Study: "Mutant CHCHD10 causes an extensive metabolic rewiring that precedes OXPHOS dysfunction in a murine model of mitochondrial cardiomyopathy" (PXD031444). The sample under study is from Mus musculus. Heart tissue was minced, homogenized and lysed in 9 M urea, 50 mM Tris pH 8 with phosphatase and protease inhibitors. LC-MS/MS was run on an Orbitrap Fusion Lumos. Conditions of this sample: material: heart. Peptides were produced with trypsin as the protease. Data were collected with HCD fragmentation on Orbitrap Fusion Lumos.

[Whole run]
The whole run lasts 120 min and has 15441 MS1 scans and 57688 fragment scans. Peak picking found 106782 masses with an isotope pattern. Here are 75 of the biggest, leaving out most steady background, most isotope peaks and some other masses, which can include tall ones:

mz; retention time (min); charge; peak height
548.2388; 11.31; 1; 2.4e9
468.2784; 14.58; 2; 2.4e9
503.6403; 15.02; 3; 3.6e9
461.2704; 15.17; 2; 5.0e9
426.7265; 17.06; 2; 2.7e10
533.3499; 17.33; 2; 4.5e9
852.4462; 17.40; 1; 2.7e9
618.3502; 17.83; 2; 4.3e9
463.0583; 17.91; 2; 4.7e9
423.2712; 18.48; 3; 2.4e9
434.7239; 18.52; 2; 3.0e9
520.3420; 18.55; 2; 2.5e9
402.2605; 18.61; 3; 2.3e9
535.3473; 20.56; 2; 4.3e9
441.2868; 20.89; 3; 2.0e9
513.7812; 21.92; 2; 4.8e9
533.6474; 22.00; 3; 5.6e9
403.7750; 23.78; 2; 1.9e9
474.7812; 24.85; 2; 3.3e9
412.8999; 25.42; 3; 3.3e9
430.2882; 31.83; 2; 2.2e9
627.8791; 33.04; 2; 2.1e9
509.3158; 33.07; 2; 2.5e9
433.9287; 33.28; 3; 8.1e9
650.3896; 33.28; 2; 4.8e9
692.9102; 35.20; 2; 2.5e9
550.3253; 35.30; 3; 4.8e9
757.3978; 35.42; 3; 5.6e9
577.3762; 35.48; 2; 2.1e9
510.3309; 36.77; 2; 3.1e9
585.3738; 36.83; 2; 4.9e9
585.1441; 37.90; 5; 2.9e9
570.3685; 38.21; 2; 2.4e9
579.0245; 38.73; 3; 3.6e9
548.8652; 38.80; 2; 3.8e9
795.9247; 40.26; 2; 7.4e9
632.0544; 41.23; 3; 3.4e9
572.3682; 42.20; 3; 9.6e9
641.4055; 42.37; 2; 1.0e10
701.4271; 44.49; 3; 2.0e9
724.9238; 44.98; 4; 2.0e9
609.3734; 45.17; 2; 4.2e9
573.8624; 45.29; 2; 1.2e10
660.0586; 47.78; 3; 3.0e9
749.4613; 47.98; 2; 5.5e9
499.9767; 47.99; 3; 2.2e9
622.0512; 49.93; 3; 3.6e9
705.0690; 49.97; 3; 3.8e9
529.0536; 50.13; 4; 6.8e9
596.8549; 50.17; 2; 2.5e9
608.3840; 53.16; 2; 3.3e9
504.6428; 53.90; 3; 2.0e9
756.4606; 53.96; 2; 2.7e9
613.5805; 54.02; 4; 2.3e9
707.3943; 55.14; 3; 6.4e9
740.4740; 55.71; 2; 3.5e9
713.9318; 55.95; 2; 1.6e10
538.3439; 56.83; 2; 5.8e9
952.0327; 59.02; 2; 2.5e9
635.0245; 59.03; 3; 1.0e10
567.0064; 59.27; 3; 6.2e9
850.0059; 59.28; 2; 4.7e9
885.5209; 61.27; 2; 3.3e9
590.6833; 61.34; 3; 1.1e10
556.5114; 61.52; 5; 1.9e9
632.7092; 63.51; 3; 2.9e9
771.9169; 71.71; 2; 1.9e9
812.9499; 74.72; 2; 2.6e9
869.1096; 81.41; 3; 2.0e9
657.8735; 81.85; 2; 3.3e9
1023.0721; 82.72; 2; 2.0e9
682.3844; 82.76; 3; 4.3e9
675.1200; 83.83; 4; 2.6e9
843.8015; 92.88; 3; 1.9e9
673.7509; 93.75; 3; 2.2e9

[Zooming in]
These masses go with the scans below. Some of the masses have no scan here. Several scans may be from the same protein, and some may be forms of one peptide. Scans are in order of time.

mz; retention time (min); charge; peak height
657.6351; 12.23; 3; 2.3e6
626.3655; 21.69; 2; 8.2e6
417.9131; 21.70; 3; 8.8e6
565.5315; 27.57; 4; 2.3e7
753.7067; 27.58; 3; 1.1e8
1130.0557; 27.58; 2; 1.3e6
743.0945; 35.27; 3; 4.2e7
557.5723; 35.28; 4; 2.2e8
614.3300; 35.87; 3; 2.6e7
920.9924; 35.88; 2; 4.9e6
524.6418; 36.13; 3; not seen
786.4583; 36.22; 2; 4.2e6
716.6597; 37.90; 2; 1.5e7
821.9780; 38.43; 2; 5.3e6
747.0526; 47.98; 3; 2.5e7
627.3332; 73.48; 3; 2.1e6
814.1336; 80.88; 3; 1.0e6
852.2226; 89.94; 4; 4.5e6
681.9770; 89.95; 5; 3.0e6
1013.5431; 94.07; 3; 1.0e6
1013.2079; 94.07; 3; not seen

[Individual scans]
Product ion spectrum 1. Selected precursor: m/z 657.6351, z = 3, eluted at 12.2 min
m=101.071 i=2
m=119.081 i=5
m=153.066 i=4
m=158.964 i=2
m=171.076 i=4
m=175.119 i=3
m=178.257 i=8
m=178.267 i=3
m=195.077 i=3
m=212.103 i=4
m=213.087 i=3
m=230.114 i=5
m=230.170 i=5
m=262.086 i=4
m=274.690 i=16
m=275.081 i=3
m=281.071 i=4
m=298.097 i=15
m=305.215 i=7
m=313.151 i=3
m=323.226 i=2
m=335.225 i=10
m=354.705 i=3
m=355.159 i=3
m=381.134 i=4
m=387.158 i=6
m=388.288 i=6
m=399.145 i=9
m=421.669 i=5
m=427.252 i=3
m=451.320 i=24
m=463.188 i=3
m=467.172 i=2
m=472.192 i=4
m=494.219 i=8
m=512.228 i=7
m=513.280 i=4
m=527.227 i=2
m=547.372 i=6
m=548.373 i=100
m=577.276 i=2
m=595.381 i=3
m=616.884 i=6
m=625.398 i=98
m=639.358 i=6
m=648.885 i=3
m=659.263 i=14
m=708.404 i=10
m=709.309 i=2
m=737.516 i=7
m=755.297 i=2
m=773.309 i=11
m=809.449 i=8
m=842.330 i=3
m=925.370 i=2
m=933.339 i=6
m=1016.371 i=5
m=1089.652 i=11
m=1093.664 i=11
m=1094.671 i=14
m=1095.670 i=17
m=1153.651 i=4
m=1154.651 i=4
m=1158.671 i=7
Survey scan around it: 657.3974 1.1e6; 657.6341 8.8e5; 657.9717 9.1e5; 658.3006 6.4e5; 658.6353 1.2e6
Top candidate: C(+57.02)HTIM(+15.99)NC(+57.02)TQTC(+57.02)PK(+304.21)
Match probability: 0.99
Fragment ions: y2 548.373 | y1 451.320 | y2²⁺ 274.690 | b2 298.097 | b5 659.263 | b6 773.309 | y3 708.404 | b3 399.145 | y4 809.449 | b4-H2O 494.219 | b4 512.228 | tag ion 305.215 | b6²⁺ 387.158 | b7 933.339 | int(TQ) 230.114 | b8-H2O 1016.371 | int(M(+15.99)N) 262.086 | b3-H2O 381.134 | int(TQ-H2O) 212.103 | y3²⁺ 354.705 | int(NC(+57.02)) 275.081 | Imm-Q 101.071 | b6-H2O 755.297 | b7²⁺ 467.172 | b6-CH4SO 709.309

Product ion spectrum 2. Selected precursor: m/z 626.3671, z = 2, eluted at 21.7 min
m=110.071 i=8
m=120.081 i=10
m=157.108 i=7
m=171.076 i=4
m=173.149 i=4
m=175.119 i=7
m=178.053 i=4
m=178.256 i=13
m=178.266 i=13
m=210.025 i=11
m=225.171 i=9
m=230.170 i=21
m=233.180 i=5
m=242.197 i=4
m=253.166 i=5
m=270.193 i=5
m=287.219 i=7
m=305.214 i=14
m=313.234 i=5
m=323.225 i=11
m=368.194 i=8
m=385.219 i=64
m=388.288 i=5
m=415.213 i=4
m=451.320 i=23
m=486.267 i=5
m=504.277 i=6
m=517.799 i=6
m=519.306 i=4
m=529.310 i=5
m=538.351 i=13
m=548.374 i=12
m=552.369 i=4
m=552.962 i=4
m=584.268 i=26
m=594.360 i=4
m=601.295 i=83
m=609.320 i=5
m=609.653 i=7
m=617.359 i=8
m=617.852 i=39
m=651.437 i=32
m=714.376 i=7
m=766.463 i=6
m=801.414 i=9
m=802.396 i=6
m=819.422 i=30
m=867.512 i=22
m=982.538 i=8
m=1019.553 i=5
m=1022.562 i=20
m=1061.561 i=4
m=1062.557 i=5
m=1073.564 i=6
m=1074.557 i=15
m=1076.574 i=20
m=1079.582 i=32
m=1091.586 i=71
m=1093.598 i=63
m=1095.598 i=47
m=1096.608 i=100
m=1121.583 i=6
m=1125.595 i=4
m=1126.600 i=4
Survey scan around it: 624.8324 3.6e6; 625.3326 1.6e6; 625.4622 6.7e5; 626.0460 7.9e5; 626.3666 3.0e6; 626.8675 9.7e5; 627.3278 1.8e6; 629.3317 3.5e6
Top candidate: RIDTDLSK(+304.21)
Match probability: 0.99
Fragment ions: b5 601.295 | b3 385.219 | precursor-NH3²⁺ 617.852 | y3 651.437 | b5-NH3 584.268 | y1 451.320 | y5 867.512 | tag ion 305.214 | y2 538.351 | b7 801.414 | y6 982.538 | b3-NH3 368.194 | precursor-H2O²⁺ 617.359 | b6 714.376 | y4 766.463 | b2 270.193 | b4 486.267 | b2-NH3 253.166 | a2 242.197

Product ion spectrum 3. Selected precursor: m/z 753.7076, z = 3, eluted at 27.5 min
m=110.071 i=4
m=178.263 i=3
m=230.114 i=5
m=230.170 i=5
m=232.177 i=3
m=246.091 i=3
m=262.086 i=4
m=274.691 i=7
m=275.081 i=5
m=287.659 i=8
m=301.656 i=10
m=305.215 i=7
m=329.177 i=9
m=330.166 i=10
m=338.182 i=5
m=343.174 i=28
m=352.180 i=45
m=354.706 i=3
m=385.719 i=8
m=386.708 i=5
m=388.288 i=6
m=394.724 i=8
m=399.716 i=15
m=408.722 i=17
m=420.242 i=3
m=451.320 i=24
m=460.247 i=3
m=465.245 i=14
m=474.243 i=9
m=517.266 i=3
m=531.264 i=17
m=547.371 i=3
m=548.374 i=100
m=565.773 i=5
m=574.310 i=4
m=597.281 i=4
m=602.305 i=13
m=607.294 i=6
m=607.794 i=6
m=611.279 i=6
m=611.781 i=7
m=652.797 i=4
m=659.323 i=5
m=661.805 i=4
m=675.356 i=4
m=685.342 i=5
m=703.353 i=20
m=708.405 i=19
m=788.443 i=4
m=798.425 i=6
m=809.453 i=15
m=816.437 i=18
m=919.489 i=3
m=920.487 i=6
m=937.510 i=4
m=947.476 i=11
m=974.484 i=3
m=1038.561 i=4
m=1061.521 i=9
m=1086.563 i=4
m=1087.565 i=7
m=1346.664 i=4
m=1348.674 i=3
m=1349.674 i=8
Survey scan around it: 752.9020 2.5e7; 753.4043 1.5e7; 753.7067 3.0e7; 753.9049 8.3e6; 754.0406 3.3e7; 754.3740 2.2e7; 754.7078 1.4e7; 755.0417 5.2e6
Against scan 1, this peptide measures about 288.22 Da heavier. The peaks in common include scan 1's y1, y2, y2²⁺, y3, y3²⁺ and y4. Moved by the same mass, divided by the ion's charge: scan 1's b5 to 947.476, b6 to 1061.521, b6²⁺ to 531.264, b7²⁺ to 611.279.
Top candidate: (+304.21)-C(+57.02)HTIMNC(+57.02)TQTC(+57.02)PK(+304.21)
Match probability: 0.99
Fragment ions: y2 548.374 | b3²⁺ 352.180 | b3-H2O²⁺ 343.174 | y1 451.320 | b3 703.353 | y3 708.405 | b4 816.437 | b4²⁺ 408.722 | b6²⁺ 531.264 | y4 809.453 | b4-H2O²⁺ 399.716 | b1 465.245 | b2 602.305 | b5 947.476 | b2²⁺ 301.656 | b5²⁺ 474.243 | b6 1061.521 | y2²⁺ 274.691 | b7²⁺ isotope 611.781 | tag ion 305.215 | b7²⁺ 611.279 | b4-H2O 798.425 | y5-NH3 920.487 | int(NC(+57.02)) 275.081 | b3-H2O 685.342 | int(TQ) 230.114 | b8-H2O²⁺ 652.797 | a2 574.310 | y6 1038.561 | int(C(+57.02)T) 262.086 | Imm-H 110.071 | a4 788.443 | b8²⁺ 661.805 | a3 675.356 | y5 937.510 | y3²⁺ 354.706 | a5 919.489 | int(MN) 246.091

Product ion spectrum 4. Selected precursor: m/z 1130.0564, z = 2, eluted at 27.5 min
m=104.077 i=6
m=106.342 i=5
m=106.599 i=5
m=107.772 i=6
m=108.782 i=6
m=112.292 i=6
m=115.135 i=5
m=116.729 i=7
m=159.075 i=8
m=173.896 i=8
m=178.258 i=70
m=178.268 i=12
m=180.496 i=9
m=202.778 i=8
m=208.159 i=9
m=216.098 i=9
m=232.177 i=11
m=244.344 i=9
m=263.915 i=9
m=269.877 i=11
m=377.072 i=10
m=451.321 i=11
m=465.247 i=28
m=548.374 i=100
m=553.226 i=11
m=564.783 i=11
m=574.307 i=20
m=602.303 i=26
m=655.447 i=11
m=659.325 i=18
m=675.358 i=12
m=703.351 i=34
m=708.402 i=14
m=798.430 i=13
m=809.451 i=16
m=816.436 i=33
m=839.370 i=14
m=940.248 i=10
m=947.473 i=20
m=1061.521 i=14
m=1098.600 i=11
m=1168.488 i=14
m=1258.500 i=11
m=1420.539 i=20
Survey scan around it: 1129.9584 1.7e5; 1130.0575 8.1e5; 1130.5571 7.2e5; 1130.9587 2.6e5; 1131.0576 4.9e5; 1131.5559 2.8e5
Same neutral mass as scan 3, in a different charge state and at about the same time. Shared peaks include scan 3's b3, b4, b5, b6, y1, y2, y3 and y4.
Top candidate: (+304.21)-C(+57.02)HTIMNC(+57.02)TQTC(+57.02)PK(+304.21)
Match probability: 0.99
Fragment ions: y2 548.374 | b3 703.351 | b4 816.436 | b1 465.247 | b2 602.303 | b5 947.473 | a2 574.307 | y4 809.451 | y3 708.402 | b6 1061.521 | b4-H2O 798.430 | a3 675.358 | y1 451.321

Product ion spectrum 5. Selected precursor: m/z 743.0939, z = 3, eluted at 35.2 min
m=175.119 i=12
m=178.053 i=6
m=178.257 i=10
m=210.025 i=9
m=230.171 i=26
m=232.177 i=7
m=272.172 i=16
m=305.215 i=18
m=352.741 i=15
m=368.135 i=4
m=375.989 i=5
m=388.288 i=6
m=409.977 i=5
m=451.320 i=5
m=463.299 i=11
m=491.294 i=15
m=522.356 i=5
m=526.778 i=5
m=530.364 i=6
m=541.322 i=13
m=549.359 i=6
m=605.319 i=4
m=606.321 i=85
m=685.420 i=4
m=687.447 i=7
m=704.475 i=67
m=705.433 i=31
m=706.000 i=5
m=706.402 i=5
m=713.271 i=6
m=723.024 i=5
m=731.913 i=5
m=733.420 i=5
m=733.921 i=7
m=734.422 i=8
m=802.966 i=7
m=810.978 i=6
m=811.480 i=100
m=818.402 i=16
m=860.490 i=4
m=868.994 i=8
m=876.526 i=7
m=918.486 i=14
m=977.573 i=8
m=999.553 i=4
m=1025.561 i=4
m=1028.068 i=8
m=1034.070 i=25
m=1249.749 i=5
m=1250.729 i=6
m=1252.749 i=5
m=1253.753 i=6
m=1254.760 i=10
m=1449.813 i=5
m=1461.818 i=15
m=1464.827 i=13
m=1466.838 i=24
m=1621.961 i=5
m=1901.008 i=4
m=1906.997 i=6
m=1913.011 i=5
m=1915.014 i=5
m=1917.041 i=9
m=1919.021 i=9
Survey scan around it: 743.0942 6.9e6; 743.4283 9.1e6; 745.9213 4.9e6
Top candidate: (+304.21)-WDPDK(+304.21)TGDK(+304.21)PR
Match probability: 0.99
Fragment ions: y9²⁺ 811.480 | b2 606.321 | y3 704.475 | y7²⁺ 705.433 | tag ion 305.215 | y2 272.172 | b4 818.402 | b1 491.294 | y3²⁺ 352.741 | int(PDK(+304.21)TGD) 918.486 | y9³⁺ 541.322 | y1 175.119 | a1 463.299 | y6 977.573 | y10²⁺ 868.994 | y5 876.526 | y9-NH3²⁺ 802.966 | y3-NH3 687.447 | int(K(+304.21)P) 530.364 | int(DK(+304.21)TG) 706.402 | y9 1621.961

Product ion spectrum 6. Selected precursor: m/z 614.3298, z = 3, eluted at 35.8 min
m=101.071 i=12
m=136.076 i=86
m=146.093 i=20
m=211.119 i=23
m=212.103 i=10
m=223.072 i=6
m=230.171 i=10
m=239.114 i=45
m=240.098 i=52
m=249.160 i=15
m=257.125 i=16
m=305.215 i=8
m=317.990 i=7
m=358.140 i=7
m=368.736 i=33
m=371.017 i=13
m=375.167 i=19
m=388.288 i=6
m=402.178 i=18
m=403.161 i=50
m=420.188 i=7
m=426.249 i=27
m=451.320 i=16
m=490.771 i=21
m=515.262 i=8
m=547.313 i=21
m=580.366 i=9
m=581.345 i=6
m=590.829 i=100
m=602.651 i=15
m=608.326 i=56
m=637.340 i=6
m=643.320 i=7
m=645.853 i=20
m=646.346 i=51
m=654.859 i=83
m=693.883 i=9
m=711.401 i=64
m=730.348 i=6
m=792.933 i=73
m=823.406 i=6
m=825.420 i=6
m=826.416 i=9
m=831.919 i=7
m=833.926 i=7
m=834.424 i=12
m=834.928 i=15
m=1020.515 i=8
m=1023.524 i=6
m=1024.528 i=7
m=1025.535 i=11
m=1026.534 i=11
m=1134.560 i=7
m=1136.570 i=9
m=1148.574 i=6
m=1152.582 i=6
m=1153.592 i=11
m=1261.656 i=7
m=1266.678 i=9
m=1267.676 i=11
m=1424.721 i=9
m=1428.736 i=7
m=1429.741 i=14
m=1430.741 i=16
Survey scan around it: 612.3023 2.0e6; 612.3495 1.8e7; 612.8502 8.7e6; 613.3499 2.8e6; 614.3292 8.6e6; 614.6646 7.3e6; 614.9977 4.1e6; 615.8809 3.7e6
Top candidate: QQYLQSIEDREK(+304.21)
Match probability: 0.99
Fragment ions: y7²⁺ 590.829 | Imm-Y 136.076 | y8²⁺ 654.859 | y10²⁺ 792.933 | y9²⁺ 711.401 | precursor-H2O³⁺ 608.326 | b2-NH3 240.098 | y8-NH3²⁺ 646.346 | b3-NH3 403.161 | b2-H2O 239.114 | y3²⁺ 368.736 | y4²⁺ 426.249 | y5²⁺ 490.771 | y6²⁺ 547.313 | y8-H2O²⁺ 645.853 | b3-H2O 402.178 | y1 451.320 | b2 257.125 | a1 101.071 | y2 580.366 | b4-H2O 515.262 | tag ion 305.215 | b5-H2O 643.320 | b3 420.188 | b6-H2O 730.348

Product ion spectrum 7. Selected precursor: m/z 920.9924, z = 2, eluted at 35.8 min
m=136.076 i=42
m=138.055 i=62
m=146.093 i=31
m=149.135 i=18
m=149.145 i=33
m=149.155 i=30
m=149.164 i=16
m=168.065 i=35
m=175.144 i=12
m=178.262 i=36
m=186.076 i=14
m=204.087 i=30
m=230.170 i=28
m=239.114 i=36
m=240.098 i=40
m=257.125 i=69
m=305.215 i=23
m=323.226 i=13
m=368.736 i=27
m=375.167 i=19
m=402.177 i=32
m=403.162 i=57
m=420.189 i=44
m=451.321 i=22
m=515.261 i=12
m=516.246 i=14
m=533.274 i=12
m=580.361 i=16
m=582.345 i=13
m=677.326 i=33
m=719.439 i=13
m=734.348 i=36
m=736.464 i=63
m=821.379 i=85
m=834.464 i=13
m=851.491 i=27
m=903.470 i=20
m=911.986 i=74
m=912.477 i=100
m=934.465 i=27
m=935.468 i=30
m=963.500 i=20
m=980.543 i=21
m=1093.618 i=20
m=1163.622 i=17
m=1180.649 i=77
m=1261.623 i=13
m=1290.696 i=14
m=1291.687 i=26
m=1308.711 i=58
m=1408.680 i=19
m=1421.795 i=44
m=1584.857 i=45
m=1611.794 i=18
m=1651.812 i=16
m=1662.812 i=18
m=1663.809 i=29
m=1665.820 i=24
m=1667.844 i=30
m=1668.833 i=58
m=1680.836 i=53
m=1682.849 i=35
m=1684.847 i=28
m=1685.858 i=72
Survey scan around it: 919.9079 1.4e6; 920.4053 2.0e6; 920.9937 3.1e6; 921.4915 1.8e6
The same neutral mass as scan 6, in a different charge state and at about the same time. Shared peaks include that scan's b2, b3, y1 and y2.
Top candidate: QQYLQSIEDREK(+304.21)
Match probability: 0.99
Fragment ions: precursor-NH3²⁺ 912.477 | y7 1180.649 | precursor-H2O²⁺ 911.986 | b2 257.125 | y3 736.464 | y8 1308.711 | b3-NH3 403.162 | y10 1584.857 | y9 1421.795 | b3 420.189 | Imm-Y 136.076 | b2-NH3 240.098 | b2-H2O 239.114 | b3-H2O 402.177 | y4 851.491 | y8-NH3 1291.687 | tag ion 305.215 | y1 451.321 | y5 980.543 | y6 1093.618 | y5-NH3 963.500 | y7-NH3 1163.622 | y2 580.361 | y8-H2O 1290.696 | b4-NH3 516.246 | y3-NH3 719.439 | y4-NH3 834.464 | b10 1261.623 | b4 533.274 | b4-H2O 515.261

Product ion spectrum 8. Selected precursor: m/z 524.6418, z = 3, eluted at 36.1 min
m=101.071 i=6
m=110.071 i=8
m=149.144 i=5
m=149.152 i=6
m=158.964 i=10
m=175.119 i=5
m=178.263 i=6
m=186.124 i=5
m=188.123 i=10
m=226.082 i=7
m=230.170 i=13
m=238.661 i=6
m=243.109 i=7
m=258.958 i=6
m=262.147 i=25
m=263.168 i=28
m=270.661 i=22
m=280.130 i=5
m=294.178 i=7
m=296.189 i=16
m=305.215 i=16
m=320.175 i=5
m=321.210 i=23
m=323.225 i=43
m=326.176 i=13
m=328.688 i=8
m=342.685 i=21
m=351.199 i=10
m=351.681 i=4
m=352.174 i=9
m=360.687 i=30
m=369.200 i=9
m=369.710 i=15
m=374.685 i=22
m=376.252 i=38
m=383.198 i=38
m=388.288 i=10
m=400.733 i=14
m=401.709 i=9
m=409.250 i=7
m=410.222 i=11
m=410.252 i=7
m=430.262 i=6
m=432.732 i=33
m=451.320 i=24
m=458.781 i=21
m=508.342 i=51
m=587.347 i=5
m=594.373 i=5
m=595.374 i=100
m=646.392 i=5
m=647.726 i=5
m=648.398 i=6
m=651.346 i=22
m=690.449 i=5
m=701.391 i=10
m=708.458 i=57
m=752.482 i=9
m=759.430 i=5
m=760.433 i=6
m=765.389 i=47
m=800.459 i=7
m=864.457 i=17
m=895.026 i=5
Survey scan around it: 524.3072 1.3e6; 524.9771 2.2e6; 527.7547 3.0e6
Top candidate: (+304.21)-AM(+15.99)QNVLSGK(+304.21)
Match probability: 0.99
Fragment ions: y3 595.374 | y4 708.458 | y2 508.342 | b4 765.389 | b1 376.252 | y1 451.320 | b3 651.346 | b5 864.457 | tag ion 305.215 | b4-CH4SO 701.391 | b5-CH4SO 800.459 | Imm-Q 101.071 | y4-H2O 690.449 | b3-CH4SO 587.347

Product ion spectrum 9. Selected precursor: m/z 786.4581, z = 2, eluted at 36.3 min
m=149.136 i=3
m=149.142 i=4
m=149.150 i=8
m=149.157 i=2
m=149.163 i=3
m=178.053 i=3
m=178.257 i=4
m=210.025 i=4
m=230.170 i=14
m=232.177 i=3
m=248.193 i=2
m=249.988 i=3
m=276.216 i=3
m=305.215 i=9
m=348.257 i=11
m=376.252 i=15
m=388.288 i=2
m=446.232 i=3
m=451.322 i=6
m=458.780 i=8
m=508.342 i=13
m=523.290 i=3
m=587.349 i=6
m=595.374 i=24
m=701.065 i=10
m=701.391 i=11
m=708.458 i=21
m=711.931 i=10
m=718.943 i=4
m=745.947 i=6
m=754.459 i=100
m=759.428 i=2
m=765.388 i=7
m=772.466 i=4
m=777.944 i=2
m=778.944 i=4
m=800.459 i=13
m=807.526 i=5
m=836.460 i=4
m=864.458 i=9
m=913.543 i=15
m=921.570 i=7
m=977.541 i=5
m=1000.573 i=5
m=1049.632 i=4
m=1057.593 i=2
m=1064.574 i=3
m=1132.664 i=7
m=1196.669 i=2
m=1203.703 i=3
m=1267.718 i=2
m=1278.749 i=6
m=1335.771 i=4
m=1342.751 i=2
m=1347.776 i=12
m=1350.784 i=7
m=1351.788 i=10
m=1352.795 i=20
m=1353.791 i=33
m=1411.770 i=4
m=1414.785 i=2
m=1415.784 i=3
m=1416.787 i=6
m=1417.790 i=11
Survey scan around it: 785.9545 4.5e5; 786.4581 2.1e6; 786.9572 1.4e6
The same neutral mass as scan 8, at another charge and at about the same time. Shared peaks include that scan's b1, b4, b5, y1, y2, y3 and y4.
Top candidate: (+304.21)-AM(+15.99)QNVLSGK(+304.21)
Match probability: 0.99
Fragment ions: precursor-CH4SO²⁺ 754.459 | y3 595.374 | y4 708.458 | b1 376.252 | b6-CH4SO 913.543 | y2 508.342 | b5-CH4SO 800.459 | b4-CH4SO 701.391 | a1 348.257 | b5 864.458 | tag ion 305.215 | y6 921.570 | b4 765.388 | y8-CH4SO 1132.664 | y1 451.322 | b3-CH4SO 587.349 | y5 807.526 | b6 977.541 | b7-CH4SO 1000.573 | a5 836.460 | y7 1049.632 | b2 523.290 | b7 1064.574 | y8 1196.669 | b8-CH4SO 1057.593 | precursor-NH3²⁺ 777.944

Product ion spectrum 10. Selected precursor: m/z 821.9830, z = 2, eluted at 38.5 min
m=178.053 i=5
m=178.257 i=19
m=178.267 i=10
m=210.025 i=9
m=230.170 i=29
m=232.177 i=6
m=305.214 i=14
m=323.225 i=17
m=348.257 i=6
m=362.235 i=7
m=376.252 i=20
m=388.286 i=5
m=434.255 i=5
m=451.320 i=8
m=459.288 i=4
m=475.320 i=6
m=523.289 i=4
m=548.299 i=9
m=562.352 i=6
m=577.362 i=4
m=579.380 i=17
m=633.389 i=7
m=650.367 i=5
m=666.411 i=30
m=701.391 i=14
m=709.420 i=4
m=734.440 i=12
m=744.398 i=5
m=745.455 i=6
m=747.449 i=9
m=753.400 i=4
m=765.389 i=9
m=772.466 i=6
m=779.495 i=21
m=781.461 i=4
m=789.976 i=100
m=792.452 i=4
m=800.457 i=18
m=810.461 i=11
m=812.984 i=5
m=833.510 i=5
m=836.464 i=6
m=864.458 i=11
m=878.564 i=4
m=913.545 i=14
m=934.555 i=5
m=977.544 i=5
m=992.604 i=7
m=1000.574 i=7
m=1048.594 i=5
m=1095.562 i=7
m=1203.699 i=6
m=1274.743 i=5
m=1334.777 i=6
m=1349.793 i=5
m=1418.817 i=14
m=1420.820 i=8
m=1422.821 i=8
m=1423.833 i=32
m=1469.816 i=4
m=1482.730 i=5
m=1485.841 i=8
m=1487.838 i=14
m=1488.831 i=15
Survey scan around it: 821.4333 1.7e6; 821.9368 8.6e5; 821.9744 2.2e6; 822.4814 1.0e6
Against scan 8, this peptide measures about 71.05 Da heavier. The peaks in common include that scan's b1, b4 and b5. Moved by the same mass: that scan's y2 to 579.380 (y3 here), y3 to 666.411 (y4 here), y4 to 779.495 (y5 here).
Top candidate: (+304.21)-AM(+15.99)QNVLSGK(+304.21)A
Match probability: 0.90
Fragment ions: precursor-CH4SO²⁺ 789.976 | y4 666.411 | y5 779.495 | b1 376.252 | b5-CH4SO 800.457 | y3 579.380 | tag ion 305.214 | b4-CH4SO 701.391 | b6-CH4SO 913.545 | b5 864.458 | b4 765.389 | b7-CH4SO 1000.574 | y7 992.604 | y9-CH4SO 1203.699 | a5 836.464 | a1 348.257 | y3-NH3 562.352 | b6 977.544 | int(SGK(+304.21)) 577.362 | b2 523.289 | y6 878.564 | b2-CH4SO 459.288

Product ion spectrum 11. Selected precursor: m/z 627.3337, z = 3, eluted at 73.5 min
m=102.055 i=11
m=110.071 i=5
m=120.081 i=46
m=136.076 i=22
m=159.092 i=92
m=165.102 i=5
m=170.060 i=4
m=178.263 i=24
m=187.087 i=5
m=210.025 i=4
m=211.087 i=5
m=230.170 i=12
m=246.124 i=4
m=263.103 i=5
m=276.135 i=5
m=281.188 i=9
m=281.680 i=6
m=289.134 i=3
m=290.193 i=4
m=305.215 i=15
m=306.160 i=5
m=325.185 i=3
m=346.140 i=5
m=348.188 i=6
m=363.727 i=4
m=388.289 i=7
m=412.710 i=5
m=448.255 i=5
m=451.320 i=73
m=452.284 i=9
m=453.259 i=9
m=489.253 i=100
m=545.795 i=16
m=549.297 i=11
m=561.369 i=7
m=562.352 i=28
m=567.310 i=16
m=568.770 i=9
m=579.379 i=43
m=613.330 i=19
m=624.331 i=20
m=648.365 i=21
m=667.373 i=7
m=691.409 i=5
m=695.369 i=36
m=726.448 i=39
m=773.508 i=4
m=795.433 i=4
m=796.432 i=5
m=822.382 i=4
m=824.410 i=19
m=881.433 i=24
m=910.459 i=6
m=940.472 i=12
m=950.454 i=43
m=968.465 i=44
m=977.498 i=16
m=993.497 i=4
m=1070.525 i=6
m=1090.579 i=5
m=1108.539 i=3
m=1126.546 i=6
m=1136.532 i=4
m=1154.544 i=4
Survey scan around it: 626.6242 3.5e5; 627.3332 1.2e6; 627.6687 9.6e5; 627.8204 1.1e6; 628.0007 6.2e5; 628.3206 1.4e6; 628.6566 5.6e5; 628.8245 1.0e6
Top candidate: (+304.21)-FDGAEGSWFQK(+304.21)
Match probability: 0.99
Fragment ions: Imm-W 159.092 | y1 451.320 | Imm-F 120.081 | b7 968.465 | y2 579.379 | b7-H2O 950.454 | y3 726.448 | b4 695.369 | y2-NH3 562.352 | b6 881.433 | b3 624.331 | b5 824.410 | b2 567.310 | tag ion 305.215 | a7 940.472 | b2-H2O 549.297 | Imm-E 102.055 | b1 452.284 | a4 667.373 | y2-H2O 561.369 | y2-NH3²⁺ 281.680 | a8 1126.546 | int(FQ) 276.135 | y4-NH3²⁺ 448.255 | b8 1154.544 | y2²⁺ 290.193 | b8-H2O 1136.532 | y3²⁺ 363.727

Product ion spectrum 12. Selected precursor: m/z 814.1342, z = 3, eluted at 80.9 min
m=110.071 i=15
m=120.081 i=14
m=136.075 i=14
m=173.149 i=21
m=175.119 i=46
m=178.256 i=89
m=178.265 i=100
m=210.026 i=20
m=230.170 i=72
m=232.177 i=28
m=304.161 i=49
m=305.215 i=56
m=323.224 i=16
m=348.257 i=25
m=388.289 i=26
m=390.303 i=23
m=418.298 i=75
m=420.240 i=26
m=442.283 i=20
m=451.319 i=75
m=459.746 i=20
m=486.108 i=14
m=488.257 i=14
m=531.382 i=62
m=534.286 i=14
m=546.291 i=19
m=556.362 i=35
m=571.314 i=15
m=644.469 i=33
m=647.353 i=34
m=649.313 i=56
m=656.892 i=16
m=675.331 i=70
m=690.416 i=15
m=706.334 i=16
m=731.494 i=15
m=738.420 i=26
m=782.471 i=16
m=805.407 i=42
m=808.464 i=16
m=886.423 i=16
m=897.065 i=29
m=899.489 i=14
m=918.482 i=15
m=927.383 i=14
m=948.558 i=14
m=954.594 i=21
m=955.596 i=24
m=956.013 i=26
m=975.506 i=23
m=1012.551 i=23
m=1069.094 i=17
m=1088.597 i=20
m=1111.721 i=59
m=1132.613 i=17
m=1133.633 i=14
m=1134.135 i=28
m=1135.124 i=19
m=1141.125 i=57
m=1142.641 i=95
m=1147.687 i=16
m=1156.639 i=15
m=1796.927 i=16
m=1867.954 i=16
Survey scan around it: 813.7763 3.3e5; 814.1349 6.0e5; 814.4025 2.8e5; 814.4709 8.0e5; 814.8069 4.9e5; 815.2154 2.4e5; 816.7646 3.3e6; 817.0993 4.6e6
Top candidate: (+304.21)-LLLSTSLDAK(+304.21)DELEER
Match probability: 0.99
Fragment ions: b1 418.298 | y5 675.331 | b2 531.382 | tag ion 305.215 | y2 304.161 | y1 175.119 | y8²⁺ 647.353 | b3 644.469 | b15²⁺ isotope 1134.135 | a1 390.303 | y4 546.291 | y13 1796.927 | precursor-NH3³⁺ 808.464 | b8 1147.687 | b4 731.494 | b15²⁺ 1133.633

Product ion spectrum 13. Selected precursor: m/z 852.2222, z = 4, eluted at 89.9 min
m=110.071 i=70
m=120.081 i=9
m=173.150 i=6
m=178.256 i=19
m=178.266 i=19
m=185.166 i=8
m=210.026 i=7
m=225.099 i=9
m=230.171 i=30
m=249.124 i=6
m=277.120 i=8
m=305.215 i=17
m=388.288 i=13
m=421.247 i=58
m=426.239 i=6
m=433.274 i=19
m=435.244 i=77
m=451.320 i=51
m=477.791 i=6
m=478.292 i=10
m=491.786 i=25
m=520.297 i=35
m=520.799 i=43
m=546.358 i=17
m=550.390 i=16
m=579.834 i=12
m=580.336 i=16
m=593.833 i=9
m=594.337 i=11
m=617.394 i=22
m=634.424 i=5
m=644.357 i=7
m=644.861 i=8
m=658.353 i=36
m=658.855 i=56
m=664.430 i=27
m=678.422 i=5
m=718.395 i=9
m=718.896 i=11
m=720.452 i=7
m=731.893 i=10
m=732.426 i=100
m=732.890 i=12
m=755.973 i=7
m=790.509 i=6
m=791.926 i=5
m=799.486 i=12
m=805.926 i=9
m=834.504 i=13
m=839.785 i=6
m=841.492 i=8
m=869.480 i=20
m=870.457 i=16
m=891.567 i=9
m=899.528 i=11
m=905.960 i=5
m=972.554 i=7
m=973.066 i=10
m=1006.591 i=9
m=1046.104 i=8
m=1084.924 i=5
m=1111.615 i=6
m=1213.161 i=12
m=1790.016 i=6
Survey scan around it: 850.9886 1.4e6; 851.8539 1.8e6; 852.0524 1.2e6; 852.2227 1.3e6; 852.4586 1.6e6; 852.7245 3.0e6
Top candidate: (+304.21)-QLADHLGFEFFEASAK(+304.21)DNINVK(+304.21)
Match probability: 0.99
Fragment ions: b4 732.426 | b5²⁺ 435.244 | Imm-H 110.071 | b9²⁺ isotope 658.855 | y1 451.320 | b7²⁺ isotope 520.799 | b9²⁺ 658.353 | b7²⁺ 520.297 | y3 664.430 | b6²⁺ 491.786 | b3 617.394 | b5 869.480 | b1 433.274 | b2 546.358 | tag ion 305.215 | y2 550.390 | y10²⁺ 834.504 | b8²⁺ isotope 594.337 | b10²⁺ 731.893 | Imm-F 120.081 | b8²⁺ 593.833 | y5 891.567 | y6 1006.591 | a5 841.492 | int(FE) 277.120 | y12²⁺ 972.554 | b5-H2O²⁺ 426.239 | int(FE-CO) 249.124

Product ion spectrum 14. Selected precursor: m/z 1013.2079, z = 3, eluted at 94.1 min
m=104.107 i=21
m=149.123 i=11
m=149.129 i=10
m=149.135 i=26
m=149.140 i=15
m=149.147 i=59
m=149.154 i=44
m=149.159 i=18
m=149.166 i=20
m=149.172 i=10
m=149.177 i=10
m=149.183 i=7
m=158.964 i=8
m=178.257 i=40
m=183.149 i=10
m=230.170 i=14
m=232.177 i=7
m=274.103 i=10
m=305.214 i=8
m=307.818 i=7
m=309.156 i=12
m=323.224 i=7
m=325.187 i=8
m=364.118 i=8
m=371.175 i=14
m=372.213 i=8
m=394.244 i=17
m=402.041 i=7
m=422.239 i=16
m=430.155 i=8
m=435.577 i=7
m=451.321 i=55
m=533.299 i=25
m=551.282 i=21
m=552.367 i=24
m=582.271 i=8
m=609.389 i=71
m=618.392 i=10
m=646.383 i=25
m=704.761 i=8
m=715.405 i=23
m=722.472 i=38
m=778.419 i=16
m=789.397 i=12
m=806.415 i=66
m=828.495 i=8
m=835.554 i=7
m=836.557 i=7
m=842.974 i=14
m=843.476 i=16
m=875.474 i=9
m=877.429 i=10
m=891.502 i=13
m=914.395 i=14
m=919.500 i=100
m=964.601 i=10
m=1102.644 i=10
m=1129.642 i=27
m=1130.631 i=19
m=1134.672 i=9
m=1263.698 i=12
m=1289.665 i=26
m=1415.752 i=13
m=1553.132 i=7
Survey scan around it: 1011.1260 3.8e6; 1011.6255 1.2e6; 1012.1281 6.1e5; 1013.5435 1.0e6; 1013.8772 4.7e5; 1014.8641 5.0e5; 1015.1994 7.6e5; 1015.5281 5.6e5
Top candidate: (+304.21)-NNLC(+57.02)LPIC(+57.02)PPNIESM(+15.99)EILGTK(+304.21)
Match probability: 0.99
Fragment ions: b5 919.500 | y3 609.389 | b4 806.415 | y1 451.321 | y4 722.472 | b7 1129.642 | b8 1289.665 | b2 533.299 | b3 646.383 | y2 552.367 | int(PPNIE) 551.282 | int(PPNI) 422.239 | a4 778.419 | int(C(+57.02)LP) 371.175 | a5 891.502 | int(PPN) 309.156 | b4-NH3 789.397 | y6 964.601 | a3 618.392 | y8-CH4SO 1134.672 | int(ESM(+15.99)) 364.118 | int(PNI) 325.187 | tag ion 305.214 | y5 isotope 836.557 | y5 835.554

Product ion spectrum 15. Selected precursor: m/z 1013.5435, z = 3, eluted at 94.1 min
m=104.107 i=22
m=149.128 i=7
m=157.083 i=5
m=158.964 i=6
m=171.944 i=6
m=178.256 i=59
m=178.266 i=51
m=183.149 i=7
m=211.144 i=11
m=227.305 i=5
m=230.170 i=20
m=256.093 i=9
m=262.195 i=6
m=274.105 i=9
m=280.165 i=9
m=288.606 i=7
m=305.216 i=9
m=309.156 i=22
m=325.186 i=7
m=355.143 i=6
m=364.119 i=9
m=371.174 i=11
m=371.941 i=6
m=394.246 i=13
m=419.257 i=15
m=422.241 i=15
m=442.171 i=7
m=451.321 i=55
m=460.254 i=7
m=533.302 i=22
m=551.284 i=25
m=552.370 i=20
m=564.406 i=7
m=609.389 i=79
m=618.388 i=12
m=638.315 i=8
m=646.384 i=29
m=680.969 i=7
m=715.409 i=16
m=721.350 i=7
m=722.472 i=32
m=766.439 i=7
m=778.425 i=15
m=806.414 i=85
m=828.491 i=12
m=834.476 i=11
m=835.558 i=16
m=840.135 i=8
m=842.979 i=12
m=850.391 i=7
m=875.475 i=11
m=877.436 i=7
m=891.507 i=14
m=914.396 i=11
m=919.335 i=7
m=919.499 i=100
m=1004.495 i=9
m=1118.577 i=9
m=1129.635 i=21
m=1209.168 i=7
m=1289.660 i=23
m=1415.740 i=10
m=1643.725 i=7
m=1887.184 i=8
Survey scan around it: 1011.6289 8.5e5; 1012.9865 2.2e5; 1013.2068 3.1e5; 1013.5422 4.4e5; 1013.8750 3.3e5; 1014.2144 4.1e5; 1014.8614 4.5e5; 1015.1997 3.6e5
Top candidate: (+304.21)-NNLC(+57.02)LPIC(+57.02)PPNIESM(+15.99)EILGTK(+304.21) isolated at M+1
Match probability: 0.80
Next best: (+304.21)-NNLC(+57.02)LPIC(+57.02)P(+15.99)PNIESMEILGTK(+304.21) isolated at M+1 (0.05); (+304.21)-NNLC(+57.02)LPIC(+57.02)PP(+15.99)NIESMEILGTK(+304.21) isolated at M+1 (0.05)
Fragment ions under the best match: b5 919.499 | b4 806.414 | y3 609.389 | y1 451.321 | y4 722.472 | b3 646.384 | int(PPNIE) 551.284 | b8 1289.660 | int(PPN) 309.156 | b2 533.302 | b7 1129.635 | y2 552.370 | y5 835.558 | int(PPNI) 422.241 | b1 419.257 | a4 778.425 | a5 891.507 | a3 618.388 | int(LP) 211.144 | int(C(+57.02)LP) 371.174 | tag ion 305.216 | int(ESM(+15.99)) 364.119 | int(PPNIES) 638.315 | int(LP-CO) 183.149 | int(PNI) 325.186 | int(C(+57.02)PP) 355.143

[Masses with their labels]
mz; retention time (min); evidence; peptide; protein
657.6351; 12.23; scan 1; C(+57.02)HTIM(+15.99)NC(+57.02)TQTC(+57.02)PK(+304.21); Sdhb
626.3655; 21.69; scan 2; RIDTDLSK(+304.21); Sdhb
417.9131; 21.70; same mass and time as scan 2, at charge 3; RIDTDLSK(+304.21); Sdhb
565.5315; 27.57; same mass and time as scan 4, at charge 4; (+304.21)-C(+57.02)HTIMNC(+57.02)TQTC(+57.02)PK(+304.21); Sdhb
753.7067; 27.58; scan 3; (+304.21)-C(+57.02)HTIMNC(+57.02)TQTC(+57.02)PK(+304.21); Sdhb
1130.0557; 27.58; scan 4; (+304.21)-C(+57.02)HTIMNC(+57.02)TQTC(+57.02)PK(+304.21); Sdhb
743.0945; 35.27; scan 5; (+304.21)-WDPDK(+304.21)TGDK(+304.21)PR; Sdhb
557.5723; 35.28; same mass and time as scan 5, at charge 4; (+304.21)-WDPDK(+304.21)TGDK(+304.21)PR; Sdhb
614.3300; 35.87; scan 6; QQYLQSIEDREK(+304.21); Sdhb
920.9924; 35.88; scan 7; QQYLQSIEDREK(+304.21); Sdhb
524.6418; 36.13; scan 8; (+304.21)-AM(+15.99)QNVLSGK(+304.21); Ndufa2
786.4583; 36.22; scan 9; (+304.21)-AM(+15.99)QNVLSGK(+304.21); Ndufa2
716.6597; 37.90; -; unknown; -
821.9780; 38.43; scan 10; (+304.21)-AM(+15.99)QNVLSGK(+304.21)A; Ndufa2
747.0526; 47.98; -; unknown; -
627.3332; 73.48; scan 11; (+304.21)-FDGAEGSWFQK(+304.21); Arhgef1
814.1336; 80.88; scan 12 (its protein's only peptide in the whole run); (+304.21)-LLLSTSLDAK(+304.21)DELEER; Ints3 (rests on one peptide)
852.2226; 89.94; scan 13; (+304.21)-QLADHLGFEFFEASAK(+304.21)DNINVK(+304.21); Rab3a
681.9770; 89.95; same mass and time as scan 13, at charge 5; (+304.21)-QLADHLGFEFFEASAK(+304.21)DNINVK(+304.21); Rab3a
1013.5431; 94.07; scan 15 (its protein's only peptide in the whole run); (+304.21)-NNLC(+57.02)LPIC(+57.02)PPNIESM(+15.99)EILGTK(+304.21) isolated at M+1 (site uncertain); Ly6a (rests on one peptide)
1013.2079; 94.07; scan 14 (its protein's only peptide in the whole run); (+304.21)-NNLC(+57.02)LPIC(+57.02)PPNIESM(+15.99)EILGTK(+304.21); Ly6a (rests on one peptide)

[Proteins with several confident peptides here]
- Scans 1, 2, 3, 4, 5, 6 and 7: 4 peptides of Succinate dehydrogenase [ubiquinone] iron-sulfur subunit, mitochondrial (Sdhb, Q9CQA3). These scans cover residues 49-59, 118-125, 170-181 and 245-257 of its 282 residues.
- Scans 8, 9 and 10: 2 peptides of NADH dehydrogenase [ubiquinone] 1 alpha subcomplex subunit 2 (Ndufa2, Q9CQ75). These scans cover residues 90-99 of its 99 residues.